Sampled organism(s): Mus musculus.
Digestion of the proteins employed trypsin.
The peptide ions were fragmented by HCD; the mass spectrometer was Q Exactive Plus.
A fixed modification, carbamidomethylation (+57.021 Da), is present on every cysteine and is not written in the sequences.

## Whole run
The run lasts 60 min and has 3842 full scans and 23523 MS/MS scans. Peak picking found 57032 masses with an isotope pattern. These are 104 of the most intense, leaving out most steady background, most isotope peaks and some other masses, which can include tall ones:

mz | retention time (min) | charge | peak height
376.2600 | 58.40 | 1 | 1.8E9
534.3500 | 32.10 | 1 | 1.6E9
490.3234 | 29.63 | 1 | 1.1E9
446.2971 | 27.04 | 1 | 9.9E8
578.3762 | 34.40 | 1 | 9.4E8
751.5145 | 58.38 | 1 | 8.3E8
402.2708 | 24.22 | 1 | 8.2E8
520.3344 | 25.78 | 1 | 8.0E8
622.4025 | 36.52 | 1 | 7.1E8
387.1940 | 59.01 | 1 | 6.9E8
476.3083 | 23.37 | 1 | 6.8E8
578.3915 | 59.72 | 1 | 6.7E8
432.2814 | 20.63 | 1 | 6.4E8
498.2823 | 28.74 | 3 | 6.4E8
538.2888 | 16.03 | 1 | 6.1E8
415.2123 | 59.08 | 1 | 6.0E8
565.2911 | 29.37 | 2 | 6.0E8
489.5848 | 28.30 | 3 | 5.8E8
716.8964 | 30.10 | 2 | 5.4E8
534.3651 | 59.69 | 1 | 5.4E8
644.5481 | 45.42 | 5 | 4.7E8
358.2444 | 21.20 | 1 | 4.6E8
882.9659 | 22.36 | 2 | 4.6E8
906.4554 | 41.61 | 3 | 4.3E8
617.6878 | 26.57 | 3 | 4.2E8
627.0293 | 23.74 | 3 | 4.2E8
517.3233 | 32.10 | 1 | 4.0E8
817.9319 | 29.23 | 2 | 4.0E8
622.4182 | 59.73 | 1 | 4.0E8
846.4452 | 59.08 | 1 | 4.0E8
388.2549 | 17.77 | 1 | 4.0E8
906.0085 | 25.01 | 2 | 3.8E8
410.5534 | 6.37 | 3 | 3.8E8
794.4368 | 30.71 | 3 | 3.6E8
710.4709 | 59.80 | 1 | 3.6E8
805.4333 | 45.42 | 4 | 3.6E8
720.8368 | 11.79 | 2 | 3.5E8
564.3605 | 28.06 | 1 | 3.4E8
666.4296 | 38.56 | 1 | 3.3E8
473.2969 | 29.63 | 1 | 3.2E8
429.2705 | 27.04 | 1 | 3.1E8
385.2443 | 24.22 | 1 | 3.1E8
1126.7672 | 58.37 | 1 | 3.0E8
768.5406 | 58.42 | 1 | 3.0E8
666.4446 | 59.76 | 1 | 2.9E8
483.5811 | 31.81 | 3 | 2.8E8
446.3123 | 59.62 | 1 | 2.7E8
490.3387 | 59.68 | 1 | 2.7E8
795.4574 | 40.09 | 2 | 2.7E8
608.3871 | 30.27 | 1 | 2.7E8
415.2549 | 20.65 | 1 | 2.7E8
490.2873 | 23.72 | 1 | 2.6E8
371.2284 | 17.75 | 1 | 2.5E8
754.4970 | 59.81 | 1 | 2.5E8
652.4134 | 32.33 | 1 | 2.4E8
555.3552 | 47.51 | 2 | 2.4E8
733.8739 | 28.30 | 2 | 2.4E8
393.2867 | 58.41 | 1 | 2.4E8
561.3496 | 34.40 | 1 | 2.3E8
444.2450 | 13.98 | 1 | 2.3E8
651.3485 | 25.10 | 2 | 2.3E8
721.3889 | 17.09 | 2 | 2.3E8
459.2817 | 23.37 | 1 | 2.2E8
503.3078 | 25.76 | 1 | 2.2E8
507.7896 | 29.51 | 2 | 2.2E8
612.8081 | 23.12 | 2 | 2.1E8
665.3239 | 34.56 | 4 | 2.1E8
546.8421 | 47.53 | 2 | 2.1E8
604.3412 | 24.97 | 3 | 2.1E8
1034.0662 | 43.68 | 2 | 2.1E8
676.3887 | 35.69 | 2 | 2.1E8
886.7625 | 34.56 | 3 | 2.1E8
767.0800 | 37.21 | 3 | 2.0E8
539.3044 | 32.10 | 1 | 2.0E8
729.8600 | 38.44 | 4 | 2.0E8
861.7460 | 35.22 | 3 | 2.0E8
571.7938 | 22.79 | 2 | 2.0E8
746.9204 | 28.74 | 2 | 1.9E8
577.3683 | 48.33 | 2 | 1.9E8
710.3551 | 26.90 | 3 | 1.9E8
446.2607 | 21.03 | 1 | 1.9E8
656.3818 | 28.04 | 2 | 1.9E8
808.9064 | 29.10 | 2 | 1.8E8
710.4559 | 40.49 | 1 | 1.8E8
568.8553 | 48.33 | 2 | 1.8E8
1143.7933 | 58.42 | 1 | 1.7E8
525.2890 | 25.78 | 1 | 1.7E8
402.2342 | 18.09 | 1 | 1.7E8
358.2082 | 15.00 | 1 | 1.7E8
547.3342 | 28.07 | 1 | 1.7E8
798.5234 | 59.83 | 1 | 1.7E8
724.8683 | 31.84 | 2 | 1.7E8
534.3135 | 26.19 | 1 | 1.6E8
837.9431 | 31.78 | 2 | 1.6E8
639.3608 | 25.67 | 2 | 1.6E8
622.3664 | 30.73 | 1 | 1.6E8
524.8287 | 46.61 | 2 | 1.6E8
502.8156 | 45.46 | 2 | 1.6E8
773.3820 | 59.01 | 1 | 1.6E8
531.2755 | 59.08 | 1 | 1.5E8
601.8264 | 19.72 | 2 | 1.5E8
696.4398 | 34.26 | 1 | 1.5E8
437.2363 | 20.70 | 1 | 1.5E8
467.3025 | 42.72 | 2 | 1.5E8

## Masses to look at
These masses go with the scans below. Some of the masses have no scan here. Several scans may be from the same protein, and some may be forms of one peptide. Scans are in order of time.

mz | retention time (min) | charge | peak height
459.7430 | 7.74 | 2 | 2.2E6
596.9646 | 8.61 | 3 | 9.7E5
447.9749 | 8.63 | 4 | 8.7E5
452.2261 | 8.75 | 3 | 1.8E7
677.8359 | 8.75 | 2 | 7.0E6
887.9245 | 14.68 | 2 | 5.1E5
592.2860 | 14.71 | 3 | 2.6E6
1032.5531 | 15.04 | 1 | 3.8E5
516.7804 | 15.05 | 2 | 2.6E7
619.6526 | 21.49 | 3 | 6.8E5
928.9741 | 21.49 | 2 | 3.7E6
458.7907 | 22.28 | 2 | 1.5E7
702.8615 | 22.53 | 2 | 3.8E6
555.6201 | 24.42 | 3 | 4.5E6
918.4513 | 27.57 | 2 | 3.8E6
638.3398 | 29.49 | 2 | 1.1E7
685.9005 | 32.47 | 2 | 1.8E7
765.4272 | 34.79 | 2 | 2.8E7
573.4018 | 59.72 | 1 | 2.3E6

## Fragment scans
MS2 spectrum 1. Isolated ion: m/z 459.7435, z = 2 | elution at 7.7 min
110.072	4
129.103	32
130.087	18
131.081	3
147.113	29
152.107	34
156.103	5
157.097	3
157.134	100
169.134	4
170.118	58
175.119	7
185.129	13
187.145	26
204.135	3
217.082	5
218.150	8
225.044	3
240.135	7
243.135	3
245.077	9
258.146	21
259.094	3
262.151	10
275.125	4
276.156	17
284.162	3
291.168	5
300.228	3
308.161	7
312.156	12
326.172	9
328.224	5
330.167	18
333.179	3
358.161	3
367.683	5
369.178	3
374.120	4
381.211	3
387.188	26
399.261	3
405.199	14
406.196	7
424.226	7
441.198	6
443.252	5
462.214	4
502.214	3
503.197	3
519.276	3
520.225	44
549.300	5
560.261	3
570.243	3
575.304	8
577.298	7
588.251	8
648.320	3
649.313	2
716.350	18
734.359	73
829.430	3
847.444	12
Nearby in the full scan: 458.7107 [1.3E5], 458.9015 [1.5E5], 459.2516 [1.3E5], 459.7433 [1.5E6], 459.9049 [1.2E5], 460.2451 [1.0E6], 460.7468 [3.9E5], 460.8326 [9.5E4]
Identified fragments: 147.113 y1; 276.156 y2; 405.199 y3; 520.225 y4; 734.359 y5; 367.683 y5++; 847.444 y6; 424.226 y6++; 185.129 b2; 399.261 b3; 129.103 y1-H2O; 130.087 y1-NH3; 258.146 y2-H2O; 387.188 y3-H2O; 502.214 y4-H2O; 503.197 y4-NH3; 716.350 y5-H2O; 829.430 y6-H2O; 157.134 a2; 217.082 internal-DE-CO; 245.077 internal-DE; 259.094 internal-EE; 300.228 internal-LK[hydroxyisobutyryl]-CO; 328.224 internal-LK[hydroxyisobutyryl]; 330.167 internal-K[hydroxyisobutyryl]D; 374.120 internal-DEE; 443.252 internal-LK[hydroxyisobutyryl]D; 588.251 internal-K[hydroxyisobutyryl]DEE
Candidate: ALK[hydroxyisobutyryl]DEEK, strong

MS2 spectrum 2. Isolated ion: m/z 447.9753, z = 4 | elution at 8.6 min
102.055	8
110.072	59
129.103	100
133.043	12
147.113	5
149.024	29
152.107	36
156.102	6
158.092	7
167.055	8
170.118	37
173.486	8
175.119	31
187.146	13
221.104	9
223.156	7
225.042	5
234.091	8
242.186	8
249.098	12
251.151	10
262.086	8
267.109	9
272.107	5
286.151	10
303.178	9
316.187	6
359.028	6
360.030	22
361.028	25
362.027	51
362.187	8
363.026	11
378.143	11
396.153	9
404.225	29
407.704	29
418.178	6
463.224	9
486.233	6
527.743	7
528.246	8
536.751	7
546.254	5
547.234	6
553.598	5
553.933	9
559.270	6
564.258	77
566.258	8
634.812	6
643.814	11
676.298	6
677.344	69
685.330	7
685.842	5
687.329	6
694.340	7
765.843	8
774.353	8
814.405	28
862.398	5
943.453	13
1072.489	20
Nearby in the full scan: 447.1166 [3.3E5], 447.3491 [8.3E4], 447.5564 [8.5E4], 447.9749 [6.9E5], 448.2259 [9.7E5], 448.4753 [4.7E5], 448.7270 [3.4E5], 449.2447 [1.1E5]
Identified fragments: 175.119 y1; 303.178 y2; 404.225 y3; 564.258 y4; 677.344 y5; 814.405 y6; 407.704 y6++; 943.453 y7; 1072.489 y8; 536.751 y8++; 643.814 y9++; 694.340 y10++; 463.224 y10+++; 774.353 y11++; 559.270 y12+++; 242.186 b2; 158.092 y1-NH3; 286.151 y2-NH3; 546.254 y4-H2O; 547.234 y4-NH3; 527.743 y8-H2O++; 634.812 y9-H2O++; 685.330 y10-H2O++; 765.843 y11-NH3++; 486.233 b4-NH3; 223.156 internal-HL-CO; 234.091 internal-CT-CO; 249.098 internal-EH-H2O; 251.151 internal-HL; 262.086 internal-CT; 267.109 internal-EH; 316.187 internal-TK[hydroxyisobutyryl]; 378.143 internal-EEH-H2O; 396.153 internal-EEH; 102.055 imm. E; 110.072 imm. H; 133.043 imm. C(cam); 528.246 y8-H2O++ iso1
Candidate: LKCTK[hydroxyisobutyryl]EEHLCTQR, strong

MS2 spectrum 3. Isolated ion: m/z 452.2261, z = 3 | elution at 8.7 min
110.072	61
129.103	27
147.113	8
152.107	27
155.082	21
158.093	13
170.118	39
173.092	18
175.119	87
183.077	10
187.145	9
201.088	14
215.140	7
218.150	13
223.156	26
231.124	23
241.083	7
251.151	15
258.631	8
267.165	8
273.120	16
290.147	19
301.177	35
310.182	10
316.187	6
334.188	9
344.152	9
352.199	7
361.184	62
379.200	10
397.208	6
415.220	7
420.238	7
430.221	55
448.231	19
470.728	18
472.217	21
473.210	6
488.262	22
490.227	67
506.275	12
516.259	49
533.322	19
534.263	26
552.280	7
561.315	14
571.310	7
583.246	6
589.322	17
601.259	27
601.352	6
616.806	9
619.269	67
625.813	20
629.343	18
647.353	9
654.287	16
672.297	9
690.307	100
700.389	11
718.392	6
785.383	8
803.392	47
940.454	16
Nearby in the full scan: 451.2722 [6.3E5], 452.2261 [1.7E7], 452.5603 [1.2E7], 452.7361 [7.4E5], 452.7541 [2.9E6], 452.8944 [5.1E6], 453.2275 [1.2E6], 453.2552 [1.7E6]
Identified fragments: 175.119 y1; 290.147 y2; 361.184 y3; 490.227 y4; 619.269 y5; 690.307 y6; 803.392 y7; 940.454 y8; 470.728 y8++; 201.088 b2; 415.220 b3; 552.280 b4; 158.093 y1-NH3; 273.120 y2-NH3; 472.217 y4-H2O; 601.259 y5-H2O; 672.297 y6-H2O; 785.383 y7-H2O; 183.077 b2-H2O; 397.208 b3-H2O; 534.263 b4-H2O; 647.353 b5-H2O; 718.392 b6-H2O; 173.092 a2; 223.156 internal-HI-CO; 251.151 internal-HI; 352.199 internal-K[hydroxyisobutyryl]H; 110.072 imm. H
Candidate: EAK[hydroxyisobutyryl]HIAEEADR, strong

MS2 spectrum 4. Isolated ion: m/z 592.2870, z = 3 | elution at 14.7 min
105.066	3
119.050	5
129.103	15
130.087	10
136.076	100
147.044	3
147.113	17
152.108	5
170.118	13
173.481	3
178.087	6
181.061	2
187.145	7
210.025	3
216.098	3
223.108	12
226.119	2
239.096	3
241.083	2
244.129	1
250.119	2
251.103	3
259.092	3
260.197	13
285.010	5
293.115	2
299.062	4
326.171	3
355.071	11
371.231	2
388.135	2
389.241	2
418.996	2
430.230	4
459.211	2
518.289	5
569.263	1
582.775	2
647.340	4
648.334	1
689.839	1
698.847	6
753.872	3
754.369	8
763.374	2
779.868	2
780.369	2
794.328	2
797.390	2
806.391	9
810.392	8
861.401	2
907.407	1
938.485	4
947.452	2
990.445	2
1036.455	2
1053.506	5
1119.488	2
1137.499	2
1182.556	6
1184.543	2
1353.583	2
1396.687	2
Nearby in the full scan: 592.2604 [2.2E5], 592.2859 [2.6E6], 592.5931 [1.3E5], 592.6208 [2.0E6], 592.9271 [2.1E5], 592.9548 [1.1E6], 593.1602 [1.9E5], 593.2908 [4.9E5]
Identified fragments: 147.113 y1; 260.197 y2; 389.241 y3; 518.289 y4; 810.392 y6; 938.485 y7; 1053.506 y8; 1182.556 y9; 1396.687 y10; 698.847 y10++; 806.391 y12++; 251.103 b2; 129.103 y1-H2O; 130.087 y1-NH3; 371.231 y3-H2O; 582.775 y9-H2O++; 689.839 y10-H2O++; 753.872 y11-H2O++; 754.369 y11-NH3++; 797.390 y12-H2O++; 947.452 b7-H2O; 223.108 a2; 216.098 internal-SQ; 241.083 internal-EE-H2O; 244.129 internal-DK; 259.092 internal-EE; 293.115 internal-YE; 388.135 internal-EEE; 430.230 internal-SQK[hydroxyisobutyryl]; 459.211 internal-K[hydroxyisobutyryl]ED; 136.076 imm. Y
Candidate: YSQK[hydroxyisobutyryl]EDKYEEEIK, strong

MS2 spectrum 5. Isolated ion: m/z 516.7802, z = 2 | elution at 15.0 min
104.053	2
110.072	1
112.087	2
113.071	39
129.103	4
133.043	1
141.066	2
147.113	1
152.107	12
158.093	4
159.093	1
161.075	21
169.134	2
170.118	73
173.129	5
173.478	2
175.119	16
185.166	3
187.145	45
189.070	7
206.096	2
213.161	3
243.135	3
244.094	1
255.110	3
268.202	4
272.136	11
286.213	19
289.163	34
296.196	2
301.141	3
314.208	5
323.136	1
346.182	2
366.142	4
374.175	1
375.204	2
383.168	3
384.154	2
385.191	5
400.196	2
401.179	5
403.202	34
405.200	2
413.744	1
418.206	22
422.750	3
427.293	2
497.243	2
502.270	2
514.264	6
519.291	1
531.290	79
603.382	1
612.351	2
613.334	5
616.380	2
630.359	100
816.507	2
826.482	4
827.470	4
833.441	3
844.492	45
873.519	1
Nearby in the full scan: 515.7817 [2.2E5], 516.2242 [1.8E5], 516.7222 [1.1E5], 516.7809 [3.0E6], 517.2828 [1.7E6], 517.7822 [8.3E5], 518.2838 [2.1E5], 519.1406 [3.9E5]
Identified fragments: 175.119 y1; 289.163 y2; 418.206 y3; 531.290 y4; 630.359 y5; 844.492 y6; 422.750 y6++; 189.070 b2; 403.202 b3; 502.270 b4; 158.093 y1-NH3; 272.136 y2-NH3; 400.196 y3-H2O; 401.179 y3-NH3; 514.264 y4-NH3; 612.351 y5-H2O; 613.334 y5-NH3; 826.482 y6-H2O; 827.470 y6-NH3; 413.744 y6-H2O++; 385.191 b3-H2O; 161.075 a2; 375.204 a3; 185.166 internal-VI-CO; 213.161 internal-VI; 243.135 internal-IE; 244.094 internal-EN; 286.213 internal-K[hydroxyisobutyryl]V-CO; 314.208 internal-K[hydroxyisobutyryl]V; 346.182 internal-MK[hydroxyisobutyryl]; 427.293 internal-K[hydroxyisobutyryl]VI; 104.053 imm. M; 112.087 imm. R-NH3
Candidate: GMK[hydroxyisobutyryl]VIENR, strong

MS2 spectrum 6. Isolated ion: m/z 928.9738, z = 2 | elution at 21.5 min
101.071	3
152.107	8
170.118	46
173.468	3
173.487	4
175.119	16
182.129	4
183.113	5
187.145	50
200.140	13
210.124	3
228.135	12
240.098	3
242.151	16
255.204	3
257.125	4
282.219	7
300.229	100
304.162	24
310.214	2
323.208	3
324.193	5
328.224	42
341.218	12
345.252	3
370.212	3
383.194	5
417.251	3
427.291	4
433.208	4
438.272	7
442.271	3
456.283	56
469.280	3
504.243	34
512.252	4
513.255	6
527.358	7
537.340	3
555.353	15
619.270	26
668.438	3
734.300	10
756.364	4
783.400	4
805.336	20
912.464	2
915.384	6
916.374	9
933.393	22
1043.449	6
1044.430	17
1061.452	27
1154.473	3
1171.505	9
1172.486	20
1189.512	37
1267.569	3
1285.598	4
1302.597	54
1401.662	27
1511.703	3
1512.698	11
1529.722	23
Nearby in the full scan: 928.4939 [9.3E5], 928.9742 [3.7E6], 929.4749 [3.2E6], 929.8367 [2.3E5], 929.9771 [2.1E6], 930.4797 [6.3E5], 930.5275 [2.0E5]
Identified fragments: 175.119 y1; 304.162 y2; 433.208 y3; 504.243 y4; 619.270 y5; 734.300 y6; 805.336 y7; 933.393 y8; 1061.452 y9; 1189.512 y10; 1302.597 y11; 1401.662 y12; 1529.722 y13; 328.224 b2; 456.283 b3; 555.353 b4; 668.438 b5; 915.384 y8-H2O; 916.374 y8-NH3; 1043.449 y9-H2O; 1044.430 y9-NH3; 1171.505 y10-H2O; 1172.486 y10-NH3; 1511.703 y13-H2O; 1512.698 y13-NH3; 756.364 y13-H2O++; 310.214 b2-H2O; 438.272 b3-H2O; 537.340 b4-H2O; 187.145 a1; 300.229 a2; 527.358 a4; 200.140 internal-QV-CO; 228.135 internal-QV; 242.151 internal-IQ; 257.125 internal-QQ; 341.218 internal-IQV; 370.212 internal-LQQ; 469.280 internal-QVLQ; 101.071 imm. Q
Candidate: K[hydroxyisobutyryl]IQVLQQQADDAEER, strong

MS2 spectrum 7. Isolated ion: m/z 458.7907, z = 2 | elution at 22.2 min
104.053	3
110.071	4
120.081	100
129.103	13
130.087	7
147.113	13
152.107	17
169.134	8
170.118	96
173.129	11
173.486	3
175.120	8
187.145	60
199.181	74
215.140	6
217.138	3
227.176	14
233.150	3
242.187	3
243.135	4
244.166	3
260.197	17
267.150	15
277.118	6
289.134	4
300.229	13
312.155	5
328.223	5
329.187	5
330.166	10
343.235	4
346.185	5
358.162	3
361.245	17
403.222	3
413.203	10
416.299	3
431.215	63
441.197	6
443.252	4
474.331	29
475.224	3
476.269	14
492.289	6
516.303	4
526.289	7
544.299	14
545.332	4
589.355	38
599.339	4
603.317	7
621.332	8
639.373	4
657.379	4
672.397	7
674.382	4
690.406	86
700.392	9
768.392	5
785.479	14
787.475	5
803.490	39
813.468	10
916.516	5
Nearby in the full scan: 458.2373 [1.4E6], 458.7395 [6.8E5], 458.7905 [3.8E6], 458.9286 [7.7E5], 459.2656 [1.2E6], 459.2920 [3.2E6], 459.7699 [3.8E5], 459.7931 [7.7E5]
Identified fragments: 147.113 y1; 260.197 y2; 474.331 y3; 589.355 y4; 690.406 y5; 803.490 y6; 227.176 b2; 328.223 b3; 443.252 b4; 657.379 b5; 129.103 y1-H2O; 130.087 y1-NH3; 242.187 y2-H2O; 672.397 y5-H2O; 785.479 y6-H2O; 639.373 b5-H2O; 199.181 a2; 300.229 a3; 312.155 internal-LTD-H2O; 330.166 internal-LTD; 413.203 internal-TDK[hydroxyisobutyryl]-H2O; 431.215 internal-TDK[hydroxyisobutyryl]; 544.299 internal-LTDK[hydroxyisobutyryl]
Candidate: ILTDK[hydroxyisobutyryl]LK, strong

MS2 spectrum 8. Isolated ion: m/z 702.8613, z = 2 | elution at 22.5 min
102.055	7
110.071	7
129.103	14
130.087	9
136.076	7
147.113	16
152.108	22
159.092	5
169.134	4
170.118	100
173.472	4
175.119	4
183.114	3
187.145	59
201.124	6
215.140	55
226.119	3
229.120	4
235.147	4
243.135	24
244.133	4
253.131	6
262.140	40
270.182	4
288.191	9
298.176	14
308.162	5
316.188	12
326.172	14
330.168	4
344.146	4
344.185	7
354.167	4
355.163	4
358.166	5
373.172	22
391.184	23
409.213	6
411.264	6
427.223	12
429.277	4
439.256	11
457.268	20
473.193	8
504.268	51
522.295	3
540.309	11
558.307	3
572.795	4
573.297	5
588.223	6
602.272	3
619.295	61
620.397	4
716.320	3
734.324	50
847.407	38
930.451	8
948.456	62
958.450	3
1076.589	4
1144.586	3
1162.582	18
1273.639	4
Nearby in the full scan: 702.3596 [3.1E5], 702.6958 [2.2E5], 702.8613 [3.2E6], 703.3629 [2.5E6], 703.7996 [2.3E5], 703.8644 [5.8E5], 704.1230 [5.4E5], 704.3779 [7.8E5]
Identified fragments: 147.113 y1; 262.140 y2; 391.184 y3; 504.268 y4; 619.295 y5; 734.324 y6; 847.407 y7; 948.456 y8; 1162.582 y9; 243.135 b2; 457.268 b3; 129.103 y1-H2O; 130.087 y1-NH3; 244.133 y2-H2O; 373.172 y3-H2O; 602.272 y5-NH3; 930.451 y8-H2O; 1144.586 y9-H2O; 572.795 y9-H2O++; 439.256 b3-H2O; 540.309 b4-H2O; 215.140 a2; 201.124 internal-ID-CO; 229.120 internal-ID; 288.191 internal-K[hydroxyisobutyryl]T-CO; 298.176 internal-K[hydroxyisobutyryl]T-H2O; 316.188 internal-K[hydroxyisobutyryl]T; 326.172 internal-EK[hydroxyisobutyryl]-H2O; 330.168 internal-TID; 344.146 internal-IDD; 344.185 internal-EK[hydroxyisobutyryl]; 102.055 imm. E; 573.297 y9-H2O++ iso1
Candidate: LEK[hydroxyisobutyryl]TIDDLEDK, strong

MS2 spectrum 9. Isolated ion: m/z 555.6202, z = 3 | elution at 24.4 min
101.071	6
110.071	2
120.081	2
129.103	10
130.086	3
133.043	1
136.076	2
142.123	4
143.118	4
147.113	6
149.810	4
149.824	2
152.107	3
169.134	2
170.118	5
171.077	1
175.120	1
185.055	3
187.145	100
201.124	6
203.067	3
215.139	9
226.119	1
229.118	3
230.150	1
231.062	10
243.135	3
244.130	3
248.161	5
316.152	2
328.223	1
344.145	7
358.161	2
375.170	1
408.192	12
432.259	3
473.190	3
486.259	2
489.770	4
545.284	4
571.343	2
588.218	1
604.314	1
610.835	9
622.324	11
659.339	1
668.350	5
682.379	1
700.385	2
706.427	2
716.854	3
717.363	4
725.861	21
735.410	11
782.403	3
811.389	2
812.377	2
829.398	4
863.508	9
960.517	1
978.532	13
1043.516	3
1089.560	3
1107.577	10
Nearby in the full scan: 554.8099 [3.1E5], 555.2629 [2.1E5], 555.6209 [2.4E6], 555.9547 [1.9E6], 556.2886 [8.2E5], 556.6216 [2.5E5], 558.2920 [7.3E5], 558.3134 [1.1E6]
Identified fragments: 147.113 y1; 248.161 y2; 408.192 y3; 622.324 y4; 735.410 y5; 863.508 y6; 432.259 y6++; 978.532 y7; 489.770 y7++; 1107.577 y8; 610.835 y9++; 668.350 y10++; 725.861 y11++; 782.403 y12++; 215.139 b2; 129.103 y1-H2O; 130.086 y1-NH3; 230.150 y2-H2O; 604.314 y4-H2O; 960.517 y7-H2O; 1089.560 y8-H2O; 545.284 y8-H2O++; 659.339 y10-H2O++; 716.854 y11-H2O++; 187.145 a2; 201.124 internal-ID-CO; 203.067 internal-DD-CO; 229.118 internal-ID; 231.062 internal-DD; 243.135 internal-LE; 244.130 internal-DK; 328.223 internal-LK[hydroxyisobutyryl]; 344.145 internal-IDD; 358.161 internal-DLE; 375.170 internal-K[hydroxyisobutyryl]C; 473.190 internal-DDLE; 486.259 internal-LEDK; 571.343 internal-DKLK[hydroxyisobutyryl]; 133.043 imm. C(cam)
Candidate: TIDDLEDKLK[hydroxyisobutyryl]CTK, strong

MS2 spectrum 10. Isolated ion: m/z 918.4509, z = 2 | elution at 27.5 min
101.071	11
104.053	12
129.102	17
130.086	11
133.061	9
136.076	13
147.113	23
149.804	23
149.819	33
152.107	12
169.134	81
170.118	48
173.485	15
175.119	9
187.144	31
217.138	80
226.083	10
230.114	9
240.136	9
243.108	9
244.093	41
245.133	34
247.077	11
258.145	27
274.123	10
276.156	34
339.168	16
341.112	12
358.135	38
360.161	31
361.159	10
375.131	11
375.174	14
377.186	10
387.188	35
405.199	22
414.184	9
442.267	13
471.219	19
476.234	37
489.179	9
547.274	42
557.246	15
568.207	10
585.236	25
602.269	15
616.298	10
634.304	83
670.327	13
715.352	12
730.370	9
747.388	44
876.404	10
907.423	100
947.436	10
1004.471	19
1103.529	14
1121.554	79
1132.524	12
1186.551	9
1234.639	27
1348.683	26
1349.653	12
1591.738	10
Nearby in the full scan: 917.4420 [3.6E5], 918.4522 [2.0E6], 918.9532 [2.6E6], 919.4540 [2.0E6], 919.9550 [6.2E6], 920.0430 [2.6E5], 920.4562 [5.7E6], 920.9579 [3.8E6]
Identified fragments: 147.113 y1; 276.156 y2; 405.199 y3; 476.234 y4; 547.274 y5; 634.304 y6; 747.388 y7; 907.423 y8; 1121.554 y9; 1234.639 y10; 1348.683 y11; 245.133 b2; 360.161 b3; 602.269 b5; 715.352 b6; 129.102 y1-H2O; 130.086 y1-NH3; 258.145 y2-H2O; 387.188 y3-H2O; 616.298 y6-H2O; 730.370 y7-NH3; 1103.529 y9-H2O; 585.236 b5-NH3; 217.138 a2; 230.114 internal-SAA; 243.108 internal-QN; 244.093 internal-DQ; 247.077 internal-MD; 274.123 internal-CL; 358.135 internal-DQN; 375.174 internal-K[hydroxyisobutyryl]C; 442.267 internal-NLK[hydroxyisobutyryl]; 471.219 internal-DQNL; 489.179 internal-MDQN; 101.071 imm. Q; 104.053 imm. M
Candidate: LMDQNLK[hydroxyisobutyryl]CLSAAEEK, strong

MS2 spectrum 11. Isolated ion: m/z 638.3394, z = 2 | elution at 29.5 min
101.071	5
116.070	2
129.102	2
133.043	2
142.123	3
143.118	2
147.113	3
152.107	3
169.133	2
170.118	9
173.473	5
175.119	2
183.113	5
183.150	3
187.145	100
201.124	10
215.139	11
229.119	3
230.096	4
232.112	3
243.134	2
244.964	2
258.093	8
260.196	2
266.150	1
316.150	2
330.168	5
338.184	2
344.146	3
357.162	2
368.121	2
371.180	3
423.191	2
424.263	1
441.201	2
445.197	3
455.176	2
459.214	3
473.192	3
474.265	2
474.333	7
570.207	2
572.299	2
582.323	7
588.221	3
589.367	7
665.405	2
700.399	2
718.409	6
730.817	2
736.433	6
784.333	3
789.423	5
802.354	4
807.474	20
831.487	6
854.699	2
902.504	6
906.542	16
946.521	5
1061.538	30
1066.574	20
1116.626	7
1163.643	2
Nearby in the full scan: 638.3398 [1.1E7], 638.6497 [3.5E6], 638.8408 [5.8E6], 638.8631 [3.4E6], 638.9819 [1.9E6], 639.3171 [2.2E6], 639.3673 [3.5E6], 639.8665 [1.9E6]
Compared with scan 9, the neutral mass is about 389.17 Da lighter. Recurring here: that scan's b2 and y1. Shifted by that mass: scan 9's y6 to 474.333 (y3 here), y7 to 589.367 (y4 here), y8 to 718.409 (y5 here).
Identified fragments: 147.113 y1; 260.196 y2; 474.333 y3; 589.367 y4; 718.409 y5; 831.487 y6; 946.521 y7; 1061.538 y8; 215.139 b2; 330.168 b3; 445.197 b4; 802.354 b7; 129.102 y1-H2O; 700.399 y5-H2O; 784.333 b7-H2O; 187.145 a2; 201.124 internal-ID-CO; 229.119 internal-ID; 243.134 internal-LE; 344.146 internal-IDD; 441.201 internal-EDK[hydroxyisobutyryl]-H2O; 459.214 internal-EDK[hydroxyisobutyryl]; 473.192 internal-DDLE; 572.299 internal-LEDK[hydroxyisobutyryl]
Candidate: TIDDLEDK[hydroxyisobutyryl]LK, strong

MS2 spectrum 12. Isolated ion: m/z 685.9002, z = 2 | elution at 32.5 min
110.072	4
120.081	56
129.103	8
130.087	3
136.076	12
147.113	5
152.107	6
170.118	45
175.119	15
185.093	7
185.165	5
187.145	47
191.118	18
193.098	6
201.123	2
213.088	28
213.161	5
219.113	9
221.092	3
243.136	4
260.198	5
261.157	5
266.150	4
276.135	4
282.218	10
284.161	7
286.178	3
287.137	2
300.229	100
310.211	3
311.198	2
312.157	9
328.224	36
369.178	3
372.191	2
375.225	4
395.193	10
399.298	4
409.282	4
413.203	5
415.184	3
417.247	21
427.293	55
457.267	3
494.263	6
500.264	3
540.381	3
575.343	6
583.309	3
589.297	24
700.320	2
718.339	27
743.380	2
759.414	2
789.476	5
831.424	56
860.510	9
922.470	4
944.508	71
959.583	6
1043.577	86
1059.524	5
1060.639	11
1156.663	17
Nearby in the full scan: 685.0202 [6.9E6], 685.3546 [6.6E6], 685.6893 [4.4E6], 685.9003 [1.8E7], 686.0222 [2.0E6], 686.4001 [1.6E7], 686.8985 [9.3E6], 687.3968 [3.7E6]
Identified fragments: 175.119 y1; 417.247 y3; 589.297 y5; 718.339 y6; 831.424 y7; 944.508 y8; 1043.577 y9; 1156.663 y10; 328.224 b2; 427.293 b3; 540.381 b4; 287.137 y2-NH3; 310.211 b2-H2O; 311.198 b2-NH3; 409.282 b3-H2O; 187.145 a1; 300.229 a2; 399.298 a3; 185.165 internal-LV-CO; 213.161 internal-LV; 243.136 internal-IE; 415.184 internal-IEGD
Candidate: K[hydroxyisobutyryl]LVIIEGDLER, strong

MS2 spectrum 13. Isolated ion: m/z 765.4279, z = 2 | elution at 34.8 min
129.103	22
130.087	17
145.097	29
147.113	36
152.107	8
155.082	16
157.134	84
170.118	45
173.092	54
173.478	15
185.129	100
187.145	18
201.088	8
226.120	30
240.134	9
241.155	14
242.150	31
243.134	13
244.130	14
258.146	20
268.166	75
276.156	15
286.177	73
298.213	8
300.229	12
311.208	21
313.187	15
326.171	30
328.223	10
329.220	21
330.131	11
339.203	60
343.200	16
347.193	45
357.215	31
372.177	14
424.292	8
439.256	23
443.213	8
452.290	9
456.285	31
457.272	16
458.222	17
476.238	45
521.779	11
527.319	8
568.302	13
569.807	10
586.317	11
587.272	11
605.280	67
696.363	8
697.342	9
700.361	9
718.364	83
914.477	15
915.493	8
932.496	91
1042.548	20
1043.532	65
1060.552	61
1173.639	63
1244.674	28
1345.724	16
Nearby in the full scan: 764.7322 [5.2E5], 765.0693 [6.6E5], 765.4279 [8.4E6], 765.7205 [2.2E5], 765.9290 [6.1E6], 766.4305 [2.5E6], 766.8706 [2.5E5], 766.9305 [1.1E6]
Identified fragments: 147.113 y1; 276.156 y2; 347.193 y3; 476.238 y4; 605.280 y5; 718.364 y6; 932.496 y7; 1060.552 y8; 1173.639 y9; 1244.674 y10; 1345.724 y11; 185.129 b2; 286.177 b3; 357.215 b4; 129.103 y1-H2O; 130.087 y1-NH3; 258.146 y2-H2O; 458.222 y4-H2O; 587.272 y5-H2O; 914.477 y7-H2O; 1042.548 y8-H2O; 1043.532 y8-NH3; 521.779 y8-H2O++; 268.166 b3-H2O; 339.203 b4-H2O; 452.290 b5-H2O; 157.134 a2; 329.220 a4; 145.097 internal-AT-CO; 155.082 internal-AT-H2O; 173.092 internal-AT; 201.088 internal-EA; 226.120 internal-ATA-H2O; 242.150 internal-LQ; 243.134 internal-LE; 244.130 internal-ATA; 300.229 internal-K[hydroxyisobutyryl]L-CO; 313.187 internal-ALQ; 328.223 internal-K[hydroxyisobutyryl]L; 330.131 internal-EEA; 343.200 internal-QK[hydroxyisobutyryl]; 372.177 internal-LEE; 443.213 internal-LEEA; 456.285 internal-LQK[hydroxyisobutyryl]; 527.319 internal-ALQK[hydroxyisobutyryl]
Candidate: LATALQK[hydroxyisobutyryl]LEEAEK, strong

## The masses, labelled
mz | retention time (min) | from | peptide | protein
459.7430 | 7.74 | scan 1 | ALK[hydroxyisobutyryl]DEEK | Tpm3-rs7
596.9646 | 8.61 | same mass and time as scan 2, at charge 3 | LKCTK[hydroxyisobutyryl]EEHLCTQR | Tpm3-rs7
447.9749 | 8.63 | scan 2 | LKCTK[hydroxyisobutyryl]EEHLCTQR | Tpm3-rs7
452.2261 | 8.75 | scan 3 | EAK[hydroxyisobutyryl]HIAEEADR | Tpm3-rs7
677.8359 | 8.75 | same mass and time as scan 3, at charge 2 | EAK[hydroxyisobutyryl]HIAEEADR | Tpm3-rs7
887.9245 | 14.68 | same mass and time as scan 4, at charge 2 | YSQK[hydroxyisobutyryl]EDKYEEEIK | Tpm3-rs7 (or a close relative)
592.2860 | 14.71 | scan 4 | YSQK[hydroxyisobutyryl]EDKYEEEIK | Tpm3-rs7 (or a close relative)
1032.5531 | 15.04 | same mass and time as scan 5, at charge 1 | GMK[hydroxyisobutyryl]VIENR | Tpm3-rs7 (or a close relative)
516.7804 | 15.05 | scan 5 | GMK[hydroxyisobutyryl]VIENR | Tpm3-rs7 (or a close relative)
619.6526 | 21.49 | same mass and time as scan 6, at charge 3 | K[hydroxyisobutyryl]IQVLQQQADDAEER | Tpm3-rs7
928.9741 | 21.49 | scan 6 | K[hydroxyisobutyryl]IQVLQQQADDAEER | Tpm3-rs7
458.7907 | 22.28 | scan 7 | ILTDK[hydroxyisobutyryl]LK | Tpm3-rs7
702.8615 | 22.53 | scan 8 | LEK[hydroxyisobutyryl]TIDDLEDK | Tpm3-rs7
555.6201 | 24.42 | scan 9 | TIDDLEDKLK[hydroxyisobutyryl]CTK | Tpm3-rs7
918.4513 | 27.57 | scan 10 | LMDQNLK[hydroxyisobutyryl]CLSAAEEK | Tpm3-rs7
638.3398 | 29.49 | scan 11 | TIDDLEDK[hydroxyisobutyryl]LK | Tpm3-rs7
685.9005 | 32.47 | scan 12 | K[hydroxyisobutyryl]LVIIEGDLER | Tpm3-rs7
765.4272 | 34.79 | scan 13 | LATALQK[hydroxyisobutyryl]LEEAEK | Tpm3-rs7 (or a close relative)
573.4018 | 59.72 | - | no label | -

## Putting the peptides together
- Scans 1, 2, 3, 4, 5, 6, 7, 8, 9, 10, 11, 12 and 13: 13 peptides of Tropomyosin 3, related sequence 7 (Tpm3-rs7, D3Z2H9). These scans cover residues 13-27, 70-82, 90-104, 114-124, 132-142, 163-197 and 213-236 of its 248 residues. 3 of the peptides could also come from a close relative.